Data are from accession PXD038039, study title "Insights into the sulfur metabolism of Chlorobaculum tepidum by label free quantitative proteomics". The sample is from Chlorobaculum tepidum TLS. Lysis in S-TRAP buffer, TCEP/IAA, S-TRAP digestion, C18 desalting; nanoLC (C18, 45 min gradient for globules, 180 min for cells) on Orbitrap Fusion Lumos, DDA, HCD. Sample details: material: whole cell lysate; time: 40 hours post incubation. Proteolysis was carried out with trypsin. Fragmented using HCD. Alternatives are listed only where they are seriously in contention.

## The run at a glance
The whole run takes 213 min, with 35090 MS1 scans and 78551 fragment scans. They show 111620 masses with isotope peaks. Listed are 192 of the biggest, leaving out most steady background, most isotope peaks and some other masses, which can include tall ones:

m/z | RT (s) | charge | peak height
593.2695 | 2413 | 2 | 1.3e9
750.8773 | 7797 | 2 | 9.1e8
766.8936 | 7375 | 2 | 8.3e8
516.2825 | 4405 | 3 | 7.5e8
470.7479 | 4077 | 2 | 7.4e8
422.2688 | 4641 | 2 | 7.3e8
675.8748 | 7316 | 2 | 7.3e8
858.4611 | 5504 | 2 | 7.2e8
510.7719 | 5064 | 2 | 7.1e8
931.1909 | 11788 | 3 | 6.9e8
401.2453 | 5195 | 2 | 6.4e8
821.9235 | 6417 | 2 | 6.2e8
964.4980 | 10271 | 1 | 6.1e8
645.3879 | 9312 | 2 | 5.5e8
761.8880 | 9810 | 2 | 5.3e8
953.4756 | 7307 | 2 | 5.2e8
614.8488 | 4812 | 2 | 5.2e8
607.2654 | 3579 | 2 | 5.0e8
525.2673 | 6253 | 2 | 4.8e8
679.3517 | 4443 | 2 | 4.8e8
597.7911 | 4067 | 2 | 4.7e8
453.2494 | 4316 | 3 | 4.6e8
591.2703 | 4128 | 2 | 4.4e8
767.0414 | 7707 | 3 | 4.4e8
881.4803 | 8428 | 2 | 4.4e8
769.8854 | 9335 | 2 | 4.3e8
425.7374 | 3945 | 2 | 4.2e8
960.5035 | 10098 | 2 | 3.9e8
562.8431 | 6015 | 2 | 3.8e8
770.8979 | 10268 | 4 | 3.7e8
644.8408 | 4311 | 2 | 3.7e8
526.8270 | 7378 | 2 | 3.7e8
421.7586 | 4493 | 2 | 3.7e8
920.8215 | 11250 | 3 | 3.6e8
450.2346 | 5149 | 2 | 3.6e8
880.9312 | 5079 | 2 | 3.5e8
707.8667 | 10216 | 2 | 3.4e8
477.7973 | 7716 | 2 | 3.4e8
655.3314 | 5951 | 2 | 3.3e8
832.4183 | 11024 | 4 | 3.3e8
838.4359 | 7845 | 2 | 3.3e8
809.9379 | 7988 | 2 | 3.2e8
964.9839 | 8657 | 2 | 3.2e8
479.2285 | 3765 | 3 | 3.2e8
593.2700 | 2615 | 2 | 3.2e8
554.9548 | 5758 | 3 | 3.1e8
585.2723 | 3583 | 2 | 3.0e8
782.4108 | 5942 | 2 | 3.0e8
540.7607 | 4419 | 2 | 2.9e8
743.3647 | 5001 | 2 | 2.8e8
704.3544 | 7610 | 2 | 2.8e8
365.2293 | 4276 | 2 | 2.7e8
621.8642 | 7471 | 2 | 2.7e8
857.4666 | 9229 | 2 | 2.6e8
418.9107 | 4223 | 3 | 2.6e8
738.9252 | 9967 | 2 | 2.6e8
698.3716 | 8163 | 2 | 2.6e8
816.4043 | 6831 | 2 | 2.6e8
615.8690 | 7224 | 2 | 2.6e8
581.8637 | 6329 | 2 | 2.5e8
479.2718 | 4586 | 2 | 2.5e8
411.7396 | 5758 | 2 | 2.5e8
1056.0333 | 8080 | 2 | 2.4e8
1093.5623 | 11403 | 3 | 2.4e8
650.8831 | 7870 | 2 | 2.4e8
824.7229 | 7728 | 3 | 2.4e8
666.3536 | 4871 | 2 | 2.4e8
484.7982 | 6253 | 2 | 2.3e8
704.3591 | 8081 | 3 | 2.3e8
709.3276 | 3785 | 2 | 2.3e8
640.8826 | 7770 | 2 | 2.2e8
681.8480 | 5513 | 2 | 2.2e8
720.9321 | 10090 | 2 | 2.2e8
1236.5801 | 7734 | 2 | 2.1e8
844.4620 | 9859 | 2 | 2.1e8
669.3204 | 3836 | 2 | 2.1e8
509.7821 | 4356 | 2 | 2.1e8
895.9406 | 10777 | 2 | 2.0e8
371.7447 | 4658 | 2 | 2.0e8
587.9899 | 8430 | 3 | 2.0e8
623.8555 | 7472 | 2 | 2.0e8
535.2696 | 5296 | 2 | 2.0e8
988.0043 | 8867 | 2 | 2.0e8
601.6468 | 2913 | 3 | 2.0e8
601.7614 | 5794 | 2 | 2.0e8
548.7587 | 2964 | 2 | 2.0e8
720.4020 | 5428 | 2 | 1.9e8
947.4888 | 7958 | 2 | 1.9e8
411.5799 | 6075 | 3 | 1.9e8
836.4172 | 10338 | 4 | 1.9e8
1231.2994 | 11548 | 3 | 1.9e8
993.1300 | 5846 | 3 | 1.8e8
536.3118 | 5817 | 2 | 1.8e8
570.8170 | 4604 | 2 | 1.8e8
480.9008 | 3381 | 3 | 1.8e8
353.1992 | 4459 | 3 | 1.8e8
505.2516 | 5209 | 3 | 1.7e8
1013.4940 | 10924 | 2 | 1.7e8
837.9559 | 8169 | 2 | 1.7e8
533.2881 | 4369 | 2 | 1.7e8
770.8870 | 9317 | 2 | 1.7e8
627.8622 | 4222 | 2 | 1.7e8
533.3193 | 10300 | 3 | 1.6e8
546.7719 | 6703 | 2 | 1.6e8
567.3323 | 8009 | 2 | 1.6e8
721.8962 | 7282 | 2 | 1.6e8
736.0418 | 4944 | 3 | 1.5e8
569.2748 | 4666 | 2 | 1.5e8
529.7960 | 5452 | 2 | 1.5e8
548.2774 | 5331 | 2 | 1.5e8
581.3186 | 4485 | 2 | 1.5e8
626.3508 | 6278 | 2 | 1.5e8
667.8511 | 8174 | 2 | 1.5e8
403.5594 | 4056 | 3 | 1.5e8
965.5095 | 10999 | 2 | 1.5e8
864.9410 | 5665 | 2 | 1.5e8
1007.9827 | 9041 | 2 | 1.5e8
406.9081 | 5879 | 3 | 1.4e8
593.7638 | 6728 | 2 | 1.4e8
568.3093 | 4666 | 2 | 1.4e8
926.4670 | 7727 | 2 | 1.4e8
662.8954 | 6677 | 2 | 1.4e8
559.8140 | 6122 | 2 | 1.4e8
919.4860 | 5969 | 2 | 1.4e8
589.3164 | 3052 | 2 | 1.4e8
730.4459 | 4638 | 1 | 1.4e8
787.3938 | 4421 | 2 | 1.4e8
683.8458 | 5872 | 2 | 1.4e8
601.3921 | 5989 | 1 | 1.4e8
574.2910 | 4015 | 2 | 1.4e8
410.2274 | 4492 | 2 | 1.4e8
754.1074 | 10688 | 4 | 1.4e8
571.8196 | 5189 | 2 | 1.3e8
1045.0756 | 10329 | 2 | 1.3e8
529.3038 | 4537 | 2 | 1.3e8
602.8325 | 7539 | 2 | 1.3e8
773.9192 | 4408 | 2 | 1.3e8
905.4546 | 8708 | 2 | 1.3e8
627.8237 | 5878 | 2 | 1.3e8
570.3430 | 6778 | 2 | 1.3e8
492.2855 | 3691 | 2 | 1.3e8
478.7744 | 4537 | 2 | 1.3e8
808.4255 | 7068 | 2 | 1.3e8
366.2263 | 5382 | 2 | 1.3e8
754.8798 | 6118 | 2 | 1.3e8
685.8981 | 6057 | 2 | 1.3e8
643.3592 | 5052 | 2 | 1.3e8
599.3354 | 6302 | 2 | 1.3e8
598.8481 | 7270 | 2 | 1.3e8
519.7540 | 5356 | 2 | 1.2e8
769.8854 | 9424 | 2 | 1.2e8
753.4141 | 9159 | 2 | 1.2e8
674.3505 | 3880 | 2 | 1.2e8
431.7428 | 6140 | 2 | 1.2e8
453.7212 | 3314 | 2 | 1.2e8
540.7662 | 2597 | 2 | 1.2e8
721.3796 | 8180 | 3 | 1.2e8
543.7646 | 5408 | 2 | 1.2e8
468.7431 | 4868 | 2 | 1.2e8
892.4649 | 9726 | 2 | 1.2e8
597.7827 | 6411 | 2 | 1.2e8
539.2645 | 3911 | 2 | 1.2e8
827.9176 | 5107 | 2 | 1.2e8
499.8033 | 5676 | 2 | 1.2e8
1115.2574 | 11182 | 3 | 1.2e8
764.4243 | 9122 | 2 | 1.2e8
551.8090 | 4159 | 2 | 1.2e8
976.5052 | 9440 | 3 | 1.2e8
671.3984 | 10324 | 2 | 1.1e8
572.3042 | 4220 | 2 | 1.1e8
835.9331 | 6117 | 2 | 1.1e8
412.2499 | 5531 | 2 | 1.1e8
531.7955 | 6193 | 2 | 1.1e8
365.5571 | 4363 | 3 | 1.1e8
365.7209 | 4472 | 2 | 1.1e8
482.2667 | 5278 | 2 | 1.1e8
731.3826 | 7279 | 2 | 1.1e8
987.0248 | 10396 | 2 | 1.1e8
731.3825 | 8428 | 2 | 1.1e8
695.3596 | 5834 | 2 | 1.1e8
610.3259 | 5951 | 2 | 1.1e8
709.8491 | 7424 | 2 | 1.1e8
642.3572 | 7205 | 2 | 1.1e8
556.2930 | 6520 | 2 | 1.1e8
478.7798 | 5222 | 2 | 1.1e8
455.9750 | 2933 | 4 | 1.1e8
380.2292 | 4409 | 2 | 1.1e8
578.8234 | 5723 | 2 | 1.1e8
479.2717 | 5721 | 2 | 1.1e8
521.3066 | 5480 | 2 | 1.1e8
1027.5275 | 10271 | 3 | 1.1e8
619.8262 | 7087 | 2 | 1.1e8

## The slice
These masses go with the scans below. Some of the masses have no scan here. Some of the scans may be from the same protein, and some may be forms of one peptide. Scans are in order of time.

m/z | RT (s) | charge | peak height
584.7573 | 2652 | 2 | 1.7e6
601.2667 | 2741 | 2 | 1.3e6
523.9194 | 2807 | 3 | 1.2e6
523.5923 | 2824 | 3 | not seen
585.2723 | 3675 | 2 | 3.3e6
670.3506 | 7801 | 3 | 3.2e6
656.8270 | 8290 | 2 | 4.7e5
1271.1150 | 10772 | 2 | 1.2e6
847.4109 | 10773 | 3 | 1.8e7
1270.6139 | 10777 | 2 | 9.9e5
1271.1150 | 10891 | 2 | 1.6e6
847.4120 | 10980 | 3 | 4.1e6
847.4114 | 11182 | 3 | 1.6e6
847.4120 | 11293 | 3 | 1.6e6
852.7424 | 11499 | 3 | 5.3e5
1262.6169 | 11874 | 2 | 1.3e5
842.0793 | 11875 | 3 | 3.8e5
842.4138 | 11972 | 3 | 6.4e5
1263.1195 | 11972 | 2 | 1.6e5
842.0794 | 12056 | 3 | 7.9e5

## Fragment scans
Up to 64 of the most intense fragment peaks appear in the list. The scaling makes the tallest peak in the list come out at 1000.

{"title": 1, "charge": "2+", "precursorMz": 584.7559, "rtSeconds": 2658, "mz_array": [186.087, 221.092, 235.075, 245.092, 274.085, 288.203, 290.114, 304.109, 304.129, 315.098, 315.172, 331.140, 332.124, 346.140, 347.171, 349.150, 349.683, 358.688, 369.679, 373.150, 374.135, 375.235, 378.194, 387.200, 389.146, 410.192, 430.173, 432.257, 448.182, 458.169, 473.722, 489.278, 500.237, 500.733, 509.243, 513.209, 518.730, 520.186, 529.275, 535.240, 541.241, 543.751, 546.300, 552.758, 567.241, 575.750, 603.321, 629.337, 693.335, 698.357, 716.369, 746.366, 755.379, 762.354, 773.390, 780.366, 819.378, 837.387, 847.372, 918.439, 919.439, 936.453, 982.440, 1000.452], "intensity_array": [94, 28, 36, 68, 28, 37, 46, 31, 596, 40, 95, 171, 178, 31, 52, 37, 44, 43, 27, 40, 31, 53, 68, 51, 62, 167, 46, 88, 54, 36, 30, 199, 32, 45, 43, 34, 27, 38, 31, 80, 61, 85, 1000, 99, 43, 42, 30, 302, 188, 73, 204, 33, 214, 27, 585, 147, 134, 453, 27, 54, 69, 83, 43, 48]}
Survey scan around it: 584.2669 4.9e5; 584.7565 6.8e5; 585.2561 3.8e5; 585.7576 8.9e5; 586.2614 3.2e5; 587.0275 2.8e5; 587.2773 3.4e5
ID: N(-17.03)AYGSM(+15.99)GGGSLR (moderate, 75%) or anything else (very weak, 25%)
From: Bacteriochlorophyll c-binding protein (csmA, P0A314), if the peptide is right
Labelled peaks:
288.203,y2
375.235,y3
432.257,y4
489.278,y5
546.300,y6
693.335,y7
347.171,y7++
780.366,y8
837.387,y9
1000.452,y10
500.733,y10++
332.124,b3
389.146,b4
529.275,y6-NH3
629.337,y7-CH4SO
315.172,y7-CH4SO++
716.369,y8-CH4SO
762.354,y8-H2O
773.390,y9-CH4SO
819.378,y9-H2O
410.192,y9-H2O++
936.453,y10-CH4SO
982.440,y10-H2O
315.098,b3-NH3
458.169,b5-H2O
304.129,a3
552.758,precursor-CH4SO++
575.750,precursor-H2O++
221.092,int. YG
235.075,int. SM(+15.99)

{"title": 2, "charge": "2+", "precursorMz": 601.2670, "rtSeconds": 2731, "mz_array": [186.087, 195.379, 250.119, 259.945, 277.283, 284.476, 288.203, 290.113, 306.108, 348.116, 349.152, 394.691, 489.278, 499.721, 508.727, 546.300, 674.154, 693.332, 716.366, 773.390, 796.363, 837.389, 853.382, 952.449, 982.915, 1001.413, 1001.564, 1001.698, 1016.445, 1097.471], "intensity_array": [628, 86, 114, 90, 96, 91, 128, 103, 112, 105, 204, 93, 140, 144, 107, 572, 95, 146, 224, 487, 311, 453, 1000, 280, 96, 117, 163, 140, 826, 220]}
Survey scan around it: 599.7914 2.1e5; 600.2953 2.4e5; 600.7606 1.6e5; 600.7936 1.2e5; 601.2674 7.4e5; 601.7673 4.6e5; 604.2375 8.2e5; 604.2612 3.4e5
ID: NAYGSM(+31.99)GGGSLR (strong, 90%)
From: Bacteriochlorophyll c-binding protein (csmA, P0A314)
Labelled peaks:
288.203,y2
489.278,y5
546.300,y6
796.363,y8
853.382,y9
1016.445,y10
508.727,y10++
186.087,b2
349.152,b3
499.721,y10-H2O++

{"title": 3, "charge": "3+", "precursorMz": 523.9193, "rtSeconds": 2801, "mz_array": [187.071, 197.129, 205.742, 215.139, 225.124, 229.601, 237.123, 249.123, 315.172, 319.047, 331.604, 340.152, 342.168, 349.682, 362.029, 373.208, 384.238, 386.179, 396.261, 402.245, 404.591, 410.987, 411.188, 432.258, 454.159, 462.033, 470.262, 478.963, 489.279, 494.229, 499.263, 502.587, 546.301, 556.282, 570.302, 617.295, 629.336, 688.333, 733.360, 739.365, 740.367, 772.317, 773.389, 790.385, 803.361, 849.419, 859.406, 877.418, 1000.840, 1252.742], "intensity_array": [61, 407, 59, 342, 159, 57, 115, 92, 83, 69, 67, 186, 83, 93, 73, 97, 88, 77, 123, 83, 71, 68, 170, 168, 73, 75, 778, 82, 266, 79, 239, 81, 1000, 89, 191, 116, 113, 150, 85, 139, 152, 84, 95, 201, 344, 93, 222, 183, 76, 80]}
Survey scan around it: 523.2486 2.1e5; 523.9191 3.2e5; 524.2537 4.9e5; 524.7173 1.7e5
ID: INRN(+0.98)AYGSM(+15.99)GGGSLR (strong, 85%) or IN(+0.98)RNAYGSM(+15.99)GGGSLR (very weak, 10%)
Same sequence; the site is what is uncertain.
From: Bacteriochlorophyll c-binding protein (csmA, P0A314)
Labelled peaks for the leading candidate:
432.258,y4
489.279,y5
546.301,y6
384.238,b3
499.263,b4
570.302,b5
733.360,b6
790.385,b7
877.418,b8
629.336,y7-CH4SO
773.389,y9-CH4SO
859.406,b8-H2O
849.419,a8
502.587,precursor-CH4SO+++
386.179,int. NRN(+0.98)

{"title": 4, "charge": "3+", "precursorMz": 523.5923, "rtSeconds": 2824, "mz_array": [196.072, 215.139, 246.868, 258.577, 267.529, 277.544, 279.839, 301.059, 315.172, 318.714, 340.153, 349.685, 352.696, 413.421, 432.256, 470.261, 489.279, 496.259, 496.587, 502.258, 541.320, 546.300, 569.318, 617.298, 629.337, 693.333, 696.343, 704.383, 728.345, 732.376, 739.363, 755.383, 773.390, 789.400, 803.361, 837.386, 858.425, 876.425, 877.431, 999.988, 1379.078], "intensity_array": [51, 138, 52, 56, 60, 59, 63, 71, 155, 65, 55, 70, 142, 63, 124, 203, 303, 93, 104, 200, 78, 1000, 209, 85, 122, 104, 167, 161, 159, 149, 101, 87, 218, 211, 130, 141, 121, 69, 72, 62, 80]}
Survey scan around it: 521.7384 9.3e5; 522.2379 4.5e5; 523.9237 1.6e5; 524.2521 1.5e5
Compared with scan 3, the neutral mass is about 0.98 Da lighter. Shared peaks include scan 3's y4, y5 and y6. Shifted by that mass: that scan's b5 to 569.318, b6 to 732.376, b7 to 789.400, b8 to 876.425.
ID: INRNAYGSM(+15.99)GGGSLR (very strong, 99%)
From: Bacteriochlorophyll c-binding protein (csmA, P0A314)
Labelled peaks:
432.256,y4
489.279,y5
546.300,y6
693.333,y7
837.386,y9
728.345,y14++
569.318,b5
732.376,b6
789.400,b7
876.425,b8
629.337,y7-CH4SO
773.390,y9-CH4SO
696.343,y14-CH4SO++
858.425,b8-H2O
541.320,a5
704.383,a6
502.258,precursor-CH4SO+++
877.431,b8 M+1

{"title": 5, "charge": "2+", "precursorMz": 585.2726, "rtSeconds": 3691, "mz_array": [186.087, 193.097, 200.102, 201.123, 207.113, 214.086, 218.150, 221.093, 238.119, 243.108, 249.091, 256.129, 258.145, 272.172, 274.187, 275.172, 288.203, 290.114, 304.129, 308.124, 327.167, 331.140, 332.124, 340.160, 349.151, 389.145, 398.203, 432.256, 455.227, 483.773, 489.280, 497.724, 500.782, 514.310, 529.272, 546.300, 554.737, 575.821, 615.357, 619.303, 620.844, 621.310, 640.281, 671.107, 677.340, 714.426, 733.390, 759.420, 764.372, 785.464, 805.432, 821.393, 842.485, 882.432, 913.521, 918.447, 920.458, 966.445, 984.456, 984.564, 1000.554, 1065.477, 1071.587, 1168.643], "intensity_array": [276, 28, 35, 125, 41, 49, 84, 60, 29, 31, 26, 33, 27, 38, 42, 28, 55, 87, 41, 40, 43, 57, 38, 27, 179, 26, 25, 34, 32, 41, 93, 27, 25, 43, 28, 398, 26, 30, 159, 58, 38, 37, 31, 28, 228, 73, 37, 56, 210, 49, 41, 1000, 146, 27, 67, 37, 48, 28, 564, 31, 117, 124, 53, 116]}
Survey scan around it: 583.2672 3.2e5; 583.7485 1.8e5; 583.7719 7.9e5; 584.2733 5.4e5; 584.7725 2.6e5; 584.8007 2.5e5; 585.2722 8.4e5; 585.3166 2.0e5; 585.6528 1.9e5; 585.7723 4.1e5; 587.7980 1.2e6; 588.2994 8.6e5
Relative to scan 2, the neutral mass is about 31.99 Da lighter. Recurring here: scan 2's b2, b3, y2, y5 and y6. Shifted by that mass: that scan's y8 to 764.372, y9 to 821.393, y10 to 984.456.
ID: NAYGSMGGGSLR (very strong, 99%)
From: Bacteriochlorophyll c-binding protein (csmA, P0A314)
Labelled peaks:
288.203,y2
432.256,y4
489.280,y5
546.300,y6
677.340,y7
764.372,y8
821.393,y9
984.456,y10
186.087,b2
349.151,b3
529.272,y6-NH3
966.445,y10-H2O
331.140,b3-H2O
332.124,b3-NH3
389.145,b4-NH3
193.097,int. YG-CO
201.123,int. SL
221.093,int. YG
258.145,int. GSL
290.114,int. YGS-H2O
308.124,int. YGS

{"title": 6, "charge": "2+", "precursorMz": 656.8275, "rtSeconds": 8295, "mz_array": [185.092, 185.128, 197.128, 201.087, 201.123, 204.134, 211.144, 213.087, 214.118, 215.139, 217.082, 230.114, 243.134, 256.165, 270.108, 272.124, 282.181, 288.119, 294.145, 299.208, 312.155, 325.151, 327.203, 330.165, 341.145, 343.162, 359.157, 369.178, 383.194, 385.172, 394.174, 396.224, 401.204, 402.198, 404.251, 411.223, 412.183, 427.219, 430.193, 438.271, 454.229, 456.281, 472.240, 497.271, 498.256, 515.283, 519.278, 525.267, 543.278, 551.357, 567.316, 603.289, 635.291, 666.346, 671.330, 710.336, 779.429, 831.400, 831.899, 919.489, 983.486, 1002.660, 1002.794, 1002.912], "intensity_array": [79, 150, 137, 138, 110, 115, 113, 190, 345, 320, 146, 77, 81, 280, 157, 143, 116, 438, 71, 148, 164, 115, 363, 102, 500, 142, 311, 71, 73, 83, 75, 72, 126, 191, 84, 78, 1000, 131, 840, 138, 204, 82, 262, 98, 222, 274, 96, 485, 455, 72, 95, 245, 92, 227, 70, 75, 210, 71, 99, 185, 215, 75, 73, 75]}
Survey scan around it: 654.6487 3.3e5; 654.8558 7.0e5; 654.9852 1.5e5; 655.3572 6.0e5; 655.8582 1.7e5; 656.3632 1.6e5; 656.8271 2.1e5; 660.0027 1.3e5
ID: ETVGM(+15.99)LFDSLGK (strong, 90%)
From: Bacteriochlorophyll c-binding protein (csmA, P0A314)
Labelled peaks:
204.134,y2
404.251,y4
519.278,y5
666.346,y6
779.429,y7
983.486,y9
330.165,b3
299.208,y3-H2O
919.489,y9-CH4SO
213.087,b2-H2O
312.155,b3-H2O
369.178,b4-H2O

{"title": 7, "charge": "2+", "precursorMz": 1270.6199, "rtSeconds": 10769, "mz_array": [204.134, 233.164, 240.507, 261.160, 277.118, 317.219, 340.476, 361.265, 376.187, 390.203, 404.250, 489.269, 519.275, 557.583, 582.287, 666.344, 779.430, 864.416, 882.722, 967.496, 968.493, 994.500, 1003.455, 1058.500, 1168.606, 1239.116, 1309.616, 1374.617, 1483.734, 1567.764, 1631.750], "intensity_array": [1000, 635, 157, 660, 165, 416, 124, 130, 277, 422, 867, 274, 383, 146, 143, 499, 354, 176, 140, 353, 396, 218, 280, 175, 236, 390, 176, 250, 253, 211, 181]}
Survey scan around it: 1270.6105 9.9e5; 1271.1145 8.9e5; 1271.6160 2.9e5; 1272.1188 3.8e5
Compared with scan 6, this peptide measures about 1227.58 Da heavier. The peaks in common include that scan's y2, y4, y5, y6 and y7.
ID: IFEVM(+15.99)VEGHWETVGMLFDSLGK (very strong, 99%)
From: Bacteriochlorophyll c-binding protein (csmA, P0A314)
Labelled peaks:
204.134,y2
317.219,y3
404.250,y4
519.275,y5
666.344,y6
779.430,y7
967.496,y9
261.160,b2
390.203,b3
489.269,b4
864.416,b7
1058.500,b9
994.500,b9-CH4SO
1309.616,b11-CH4SO
233.164,a2
277.118,int. FE
376.187,int. FEV
968.493,y9 M+1

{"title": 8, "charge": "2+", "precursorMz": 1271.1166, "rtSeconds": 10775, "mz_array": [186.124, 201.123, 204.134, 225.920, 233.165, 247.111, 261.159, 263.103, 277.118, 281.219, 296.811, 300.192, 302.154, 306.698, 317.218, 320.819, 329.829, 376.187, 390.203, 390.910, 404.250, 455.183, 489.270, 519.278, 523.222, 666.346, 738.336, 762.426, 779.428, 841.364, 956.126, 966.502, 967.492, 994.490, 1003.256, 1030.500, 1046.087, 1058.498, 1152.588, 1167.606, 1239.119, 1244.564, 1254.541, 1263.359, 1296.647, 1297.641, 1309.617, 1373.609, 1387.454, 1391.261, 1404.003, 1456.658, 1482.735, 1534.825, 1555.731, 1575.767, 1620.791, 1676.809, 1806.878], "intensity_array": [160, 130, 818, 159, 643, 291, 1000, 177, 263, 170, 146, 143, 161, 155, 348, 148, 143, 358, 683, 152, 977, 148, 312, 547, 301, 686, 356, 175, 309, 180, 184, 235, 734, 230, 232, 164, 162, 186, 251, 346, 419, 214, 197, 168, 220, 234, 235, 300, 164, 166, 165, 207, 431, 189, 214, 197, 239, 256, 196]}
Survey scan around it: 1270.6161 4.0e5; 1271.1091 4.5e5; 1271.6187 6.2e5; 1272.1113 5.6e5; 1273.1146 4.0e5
ID: IFEVM(+15.99)VEGHWETVGMLFDSLGK at M+1 (very strong, 99%)
From: Bacteriochlorophyll c-binding protein (csmA, P0A314)
Labelled peaks:
204.134,y2
317.218,y3
404.250,y4
519.278,y5
666.346,y6
779.428,y7
967.492,y9
1167.606,y11
1296.647,y12
1482.735,y13
1676.809,y15
261.159,b2
390.203,b3
489.270,b4
1058.498,b9
1373.609,b11
186.124,y2-H2O
300.192,y3-NH3
1309.617,b11-CH4SO
1456.658,b12-H2O
1555.731,b13-H2O
233.165,a2
1030.500,a9
201.123,int. TV
247.111,int. VM(+15.99)
263.103,int. FD
277.118,int. FE
302.154,int. GML
376.187,int. FEV
523.222,int. FEVM(+15.99)
1297.641,y12 M+1

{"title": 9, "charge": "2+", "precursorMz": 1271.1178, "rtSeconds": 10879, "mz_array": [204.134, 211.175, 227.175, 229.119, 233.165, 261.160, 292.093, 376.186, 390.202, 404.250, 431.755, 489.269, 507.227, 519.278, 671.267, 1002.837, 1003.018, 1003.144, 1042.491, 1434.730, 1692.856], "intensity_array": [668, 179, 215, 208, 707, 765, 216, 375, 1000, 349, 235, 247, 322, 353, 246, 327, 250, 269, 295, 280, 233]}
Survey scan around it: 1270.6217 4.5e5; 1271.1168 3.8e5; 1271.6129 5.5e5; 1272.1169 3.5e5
ID: IFEVMVEGHWETVGM(+15.99)LFDSLGK at M+1 (moderate, 80%) or IFEVMVEGHW(+15.99)ETVGMLFDSLGK at M+1 (very weak, 5%)
Same sequence; the site is what is uncertain.
From: Bacteriochlorophyll c-binding protein (csmA, P0A314)
Labelled peaks for the leading candidate:
204.134,y2
404.250,y4
519.278,y5
261.160,b2
390.202,b3
489.269,b4
1434.730,y13-CH4SO
233.165,a2
229.119,int. EV
376.186,int. FEV
507.227,int. FEVM

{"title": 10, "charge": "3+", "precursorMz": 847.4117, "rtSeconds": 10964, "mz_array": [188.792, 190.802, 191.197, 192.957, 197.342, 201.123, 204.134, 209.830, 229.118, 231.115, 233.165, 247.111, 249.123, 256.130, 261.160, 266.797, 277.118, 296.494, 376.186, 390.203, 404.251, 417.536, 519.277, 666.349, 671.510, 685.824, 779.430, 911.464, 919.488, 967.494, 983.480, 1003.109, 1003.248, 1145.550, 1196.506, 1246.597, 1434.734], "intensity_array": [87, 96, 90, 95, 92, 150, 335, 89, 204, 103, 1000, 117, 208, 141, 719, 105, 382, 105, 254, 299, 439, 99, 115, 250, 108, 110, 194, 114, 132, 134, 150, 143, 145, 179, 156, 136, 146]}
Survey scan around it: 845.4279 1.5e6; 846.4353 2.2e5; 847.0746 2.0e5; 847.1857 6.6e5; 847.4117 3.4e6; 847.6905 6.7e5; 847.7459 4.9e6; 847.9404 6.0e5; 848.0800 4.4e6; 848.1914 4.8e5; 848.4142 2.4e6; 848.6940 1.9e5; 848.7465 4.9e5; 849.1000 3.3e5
The same neutral mass as scan 7, in a different charge state, but 3 min later. Recurring here: scan 7's b2, b3, y2, y4, y5, y6, y7 and y9.
ID: IFEVM(+15.99)VEGHWETVGMLFDSLGK (moderate, 65%) or IFEVMVEGHWETVGM(+15.99)LFDSLGK (very weak, 25%)
Same sequence; the site is what is uncertain.
From: Bacteriochlorophyll c-binding protein (csmA, P0A314)
Labelled peaks for the leading candidate:
204.134,y2
404.251,y4
519.277,y5
666.349,y6
779.430,y7
967.494,y9
261.160,b2
390.203,b3
233.165,a2
201.123,int. TV
229.118,int. EV
247.111,int. VM(+15.99)
249.123,int. FE-CO
277.118,int. FE
376.186,int. FEV

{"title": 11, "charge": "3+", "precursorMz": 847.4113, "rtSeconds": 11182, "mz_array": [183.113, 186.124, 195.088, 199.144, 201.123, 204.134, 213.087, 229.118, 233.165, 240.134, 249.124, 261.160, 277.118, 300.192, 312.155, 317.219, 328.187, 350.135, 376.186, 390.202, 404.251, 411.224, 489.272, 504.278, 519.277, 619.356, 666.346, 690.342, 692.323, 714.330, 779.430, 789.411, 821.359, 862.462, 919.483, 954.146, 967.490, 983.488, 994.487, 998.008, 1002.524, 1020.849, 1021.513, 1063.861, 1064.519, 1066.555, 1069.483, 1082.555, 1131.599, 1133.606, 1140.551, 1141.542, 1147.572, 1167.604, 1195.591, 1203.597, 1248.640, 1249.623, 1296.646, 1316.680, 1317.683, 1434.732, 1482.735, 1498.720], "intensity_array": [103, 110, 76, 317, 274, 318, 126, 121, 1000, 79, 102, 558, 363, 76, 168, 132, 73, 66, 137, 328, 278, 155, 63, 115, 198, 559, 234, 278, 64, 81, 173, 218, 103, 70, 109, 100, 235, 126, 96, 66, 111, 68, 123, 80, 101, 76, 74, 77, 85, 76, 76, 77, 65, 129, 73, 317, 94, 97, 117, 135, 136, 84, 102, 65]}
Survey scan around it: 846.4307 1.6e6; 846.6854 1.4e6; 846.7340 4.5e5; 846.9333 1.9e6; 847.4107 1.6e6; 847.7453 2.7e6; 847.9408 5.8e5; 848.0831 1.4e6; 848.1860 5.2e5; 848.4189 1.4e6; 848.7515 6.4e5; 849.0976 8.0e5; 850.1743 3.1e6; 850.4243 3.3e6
Same neutral mass as scan 7, at another charge, but 7 min later. The peaks in common include that scan's b4, y2, y3, y4, y5, y6, y7 and y9.
ID: IFEVM(+15.99)VEGHWETVGMLFDSLGK (very strong, 98%)
From: Bacteriochlorophyll c-binding protein (csmA, P0A314)
Labelled peaks:
204.134,y2
317.219,y3
404.251,y4
519.277,y5
666.346,y6
779.430,y7
967.490,y9
1066.555,y10
1167.604,y11
1296.646,y12
1482.735,y13
261.160,b2
390.202,b3
489.272,b4
186.124,y2-H2O
300.192,y3-NH3
233.165,a2
350.135,int. FDS
376.186,int. FEV

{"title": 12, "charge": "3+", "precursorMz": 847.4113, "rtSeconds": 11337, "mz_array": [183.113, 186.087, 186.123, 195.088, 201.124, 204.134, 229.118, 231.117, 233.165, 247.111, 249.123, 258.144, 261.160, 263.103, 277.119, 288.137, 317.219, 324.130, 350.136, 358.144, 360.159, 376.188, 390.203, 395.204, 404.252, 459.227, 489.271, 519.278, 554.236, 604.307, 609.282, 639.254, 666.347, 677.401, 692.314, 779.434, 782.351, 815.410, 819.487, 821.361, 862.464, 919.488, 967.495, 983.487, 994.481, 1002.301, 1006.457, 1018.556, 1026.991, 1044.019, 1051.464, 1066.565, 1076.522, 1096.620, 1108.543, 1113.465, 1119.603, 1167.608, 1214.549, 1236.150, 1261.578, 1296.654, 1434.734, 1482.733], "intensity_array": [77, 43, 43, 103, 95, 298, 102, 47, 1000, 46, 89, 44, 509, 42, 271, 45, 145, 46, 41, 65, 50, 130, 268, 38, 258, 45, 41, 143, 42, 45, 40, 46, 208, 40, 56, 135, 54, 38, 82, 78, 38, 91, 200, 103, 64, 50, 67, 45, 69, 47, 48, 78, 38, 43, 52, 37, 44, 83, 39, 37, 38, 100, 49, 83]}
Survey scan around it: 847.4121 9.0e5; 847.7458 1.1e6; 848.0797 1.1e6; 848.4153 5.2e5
Same precursor as scan 11, but 3 min later. Recurring here: that scan's y5, y6, y7, y9, y10, y11, y12 and y13.
ID: IFEVM(+15.99)VEGHWETVGMLFDSLGK (very strong, 99%)
From: Bacteriochlorophyll c-binding protein (csmA, P0A314)
Labelled peaks:
204.134,y2
317.219,y3
404.252,y4
519.278,y5
666.347,y6
779.434,y7
967.495,y9
1066.565,y10
1167.608,y11
1296.654,y12
1482.733,y13
261.160,b2
390.203,b3
489.271,b4
186.123,y2-H2O
233.165,a2
183.113,int. TV-H2O
195.088,int. GH
201.124,int. TV
229.118,int. EV
247.111,int. VM(+15.99)
249.123,int. FE-CO
258.144,int. TVG
263.103,int. FD
277.119,int. FE
288.137,int. VGM
324.130,int. EGH
350.136,int. FDS
376.188,int. FEV
554.236,int. HWET

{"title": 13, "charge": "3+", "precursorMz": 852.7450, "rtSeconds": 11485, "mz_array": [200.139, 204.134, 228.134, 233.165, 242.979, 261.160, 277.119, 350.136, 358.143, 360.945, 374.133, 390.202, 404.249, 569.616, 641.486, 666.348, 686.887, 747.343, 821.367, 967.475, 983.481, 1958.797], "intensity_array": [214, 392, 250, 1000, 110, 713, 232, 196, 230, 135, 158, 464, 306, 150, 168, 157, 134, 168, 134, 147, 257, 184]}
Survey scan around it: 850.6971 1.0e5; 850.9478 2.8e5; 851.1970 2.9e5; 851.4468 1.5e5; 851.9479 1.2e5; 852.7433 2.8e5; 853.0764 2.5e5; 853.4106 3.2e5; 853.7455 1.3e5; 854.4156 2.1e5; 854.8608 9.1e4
Compared with scan 7, the neutral mass is about 15.99 Da heavier. Shared peaks include that scan's b2, b3, y2, y4 and y6. Shifted by that mass: that scan's y9 to 983.481.
ID: IFEVM(+15.99)VEGHWETVGM(+15.99)LFDSLGK (strong, 90%)
From: Bacteriochlorophyll c-binding protein (csmA, P0A314)
Labelled peaks:
204.134,y2
404.249,y4
666.348,y6
983.481,y9
261.160,b2
390.202,b3
233.165,a2
277.119,int. FE
350.136,int. FDS

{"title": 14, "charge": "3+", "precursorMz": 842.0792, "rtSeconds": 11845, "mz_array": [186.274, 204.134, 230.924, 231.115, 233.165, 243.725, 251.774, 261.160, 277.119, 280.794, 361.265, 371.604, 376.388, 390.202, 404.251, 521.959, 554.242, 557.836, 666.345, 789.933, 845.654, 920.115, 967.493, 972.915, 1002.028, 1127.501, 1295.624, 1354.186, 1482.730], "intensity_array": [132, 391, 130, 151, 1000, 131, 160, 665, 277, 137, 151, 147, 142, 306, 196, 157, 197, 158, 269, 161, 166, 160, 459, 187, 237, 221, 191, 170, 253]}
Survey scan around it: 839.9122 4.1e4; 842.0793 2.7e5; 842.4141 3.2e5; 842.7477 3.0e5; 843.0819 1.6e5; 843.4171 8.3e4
Against scan 11, this peptide measures about 16.00 Da lighter. The peaks in common include scan 11's b2, b3, y2, y4, y6, y9 and y13.
ID: IFEVMVEGHWETVGMLFDSLGK (strong, 90%)
From: Bacteriochlorophyll c-binding protein (csmA, P0A314)
Labelled peaks:
204.134,y2
404.251,y4
666.345,y6
967.493,y9
1482.730,y13
261.160,b2
390.202,b3
233.165,a2
231.115,int. VM
277.119,int. FE

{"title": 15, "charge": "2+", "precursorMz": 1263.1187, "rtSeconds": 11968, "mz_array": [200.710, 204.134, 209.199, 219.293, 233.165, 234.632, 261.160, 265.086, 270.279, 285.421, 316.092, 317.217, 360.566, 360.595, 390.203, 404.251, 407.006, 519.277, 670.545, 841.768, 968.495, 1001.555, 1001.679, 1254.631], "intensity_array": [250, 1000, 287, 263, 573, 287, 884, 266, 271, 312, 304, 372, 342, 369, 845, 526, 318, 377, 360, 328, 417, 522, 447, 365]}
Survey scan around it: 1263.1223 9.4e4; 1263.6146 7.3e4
ID: IFEVMVEGHWETVGMLFDSLGK at M+1 (strong, 85%) or anything else (very weak, 15%)
From: Bacteriochlorophyll c-binding protein (csmA, P0A314)
Labelled peaks:
204.134,y2
317.217,y3
404.251,y4
519.277,y5
261.160,b2
390.203,b3
233.165,a2

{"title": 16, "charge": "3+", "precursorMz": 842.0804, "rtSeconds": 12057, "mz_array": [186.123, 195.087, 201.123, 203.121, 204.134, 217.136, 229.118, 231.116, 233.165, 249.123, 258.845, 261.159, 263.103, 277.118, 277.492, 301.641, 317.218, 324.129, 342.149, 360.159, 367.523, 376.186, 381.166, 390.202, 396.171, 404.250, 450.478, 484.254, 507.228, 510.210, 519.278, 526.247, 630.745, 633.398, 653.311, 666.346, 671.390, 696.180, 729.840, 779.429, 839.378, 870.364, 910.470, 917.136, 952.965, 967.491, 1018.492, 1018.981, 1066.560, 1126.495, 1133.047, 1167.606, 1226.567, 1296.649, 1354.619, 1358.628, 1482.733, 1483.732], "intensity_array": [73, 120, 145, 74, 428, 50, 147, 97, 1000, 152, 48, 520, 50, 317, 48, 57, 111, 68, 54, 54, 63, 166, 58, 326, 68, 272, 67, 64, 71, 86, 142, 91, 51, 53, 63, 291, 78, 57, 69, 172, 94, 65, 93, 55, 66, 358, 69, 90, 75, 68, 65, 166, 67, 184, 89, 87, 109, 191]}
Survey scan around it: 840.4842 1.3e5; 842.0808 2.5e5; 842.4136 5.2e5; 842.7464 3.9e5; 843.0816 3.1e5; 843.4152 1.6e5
Same precursor as scan 14, but 4 min later. The peaks in common include scan 14's b2, b3, y2, y4, y6, y9 and y13.
ID: IFEVMVEGHWETVGMLFDSLGK (very strong, 99%)
From: Bacteriochlorophyll c-binding protein (csmA, P0A314)
Labelled peaks:
204.134,y2
317.218,y3
404.250,y4
519.278,y5
666.346,y6
779.429,y7
910.470,y8
967.491,y9
484.254,y9++
1066.560,y10
1167.606,y11
1296.649,y12
1482.733,y13
952.965,y17++
1018.492,y18++
261.159,b2
390.202,b3
729.840,b12++
186.123,y2-H2O
233.165,a2
195.087,int. GH
201.123,int. TV
203.121,int. VM-CO
229.118,int. EV
231.116,int. VM
249.123,int. FE-CO
263.103,int. FD
277.118,int. FE
324.129,int. EGH
342.149,int. EVM-H2O
360.159,int. EVM
376.186,int. FEV
381.166,int. GHW
507.228,int. FEVM
510.210,int. EGHW
1483.732,y13 M+1

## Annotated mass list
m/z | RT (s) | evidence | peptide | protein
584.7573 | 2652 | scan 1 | N(-17.03)AYGSM(+15.99)GGGSLR (uncertain) | csmA, if the peptide is right
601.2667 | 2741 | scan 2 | NAYGSM(+31.99)GGGSLR | csmA
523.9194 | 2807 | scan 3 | INRN(+0.98)AYGSM(+15.99)GGGSLR (site uncertain) | csmA
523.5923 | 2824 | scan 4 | INRNAYGSM(+15.99)GGGSLR | csmA
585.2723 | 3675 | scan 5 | NAYGSMGGGSLR | csmA
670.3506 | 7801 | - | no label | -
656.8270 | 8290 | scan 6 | ETVGM(+15.99)LFDSLGK | csmA
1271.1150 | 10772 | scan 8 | IFEVM(+15.99)VEGHWETVGMLFDSLGK at M+1 | csmA
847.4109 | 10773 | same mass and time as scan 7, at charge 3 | IFEVM(+15.99)VEGHWETVGMLFDSLGK | csmA
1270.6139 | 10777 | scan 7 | IFEVM(+15.99)VEGHWETVGMLFDSLGK | csmA
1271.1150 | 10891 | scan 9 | IFEVMVEGHWETVGM(+15.99)LFDSLGK at M+1 (site uncertain) | csmA
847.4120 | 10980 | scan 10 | IFEVM(+15.99)VEGHWETVGMLFDSLGK (site uncertain) | csmA
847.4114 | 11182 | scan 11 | IFEVM(+15.99)VEGHWETVGMLFDSLGK | csmA
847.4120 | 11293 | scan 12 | IFEVM(+15.99)VEGHWETVGMLFDSLGK | csmA
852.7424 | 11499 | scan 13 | IFEVM(+15.99)VEGHWETVGM(+15.99)LFDSLGK | csmA
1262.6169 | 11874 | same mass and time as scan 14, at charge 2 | IFEVMVEGHWETVGMLFDSLGK | csmA
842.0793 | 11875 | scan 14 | IFEVMVEGHWETVGMLFDSLGK | csmA
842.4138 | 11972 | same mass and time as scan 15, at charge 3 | IFEVMVEGHWETVGMLFDSLGK at M+1 | csmA
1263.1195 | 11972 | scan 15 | IFEVMVEGHWETVGMLFDSLGK at M+1 | csmA
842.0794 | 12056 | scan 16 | IFEVMVEGHWETVGMLFDSLGK | csmA

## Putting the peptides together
- Scans 2, 3, 4, 5, 6, 7, 8, 9, 10, 11, 12, 13, 14, 15 and 16: 4 peptides of Bacteriochlorophyll c-binding protein (csmA, P0A314). These scans cover residues 17-38 and 43-57 of its 79 residues. Scan 1 may belong here too.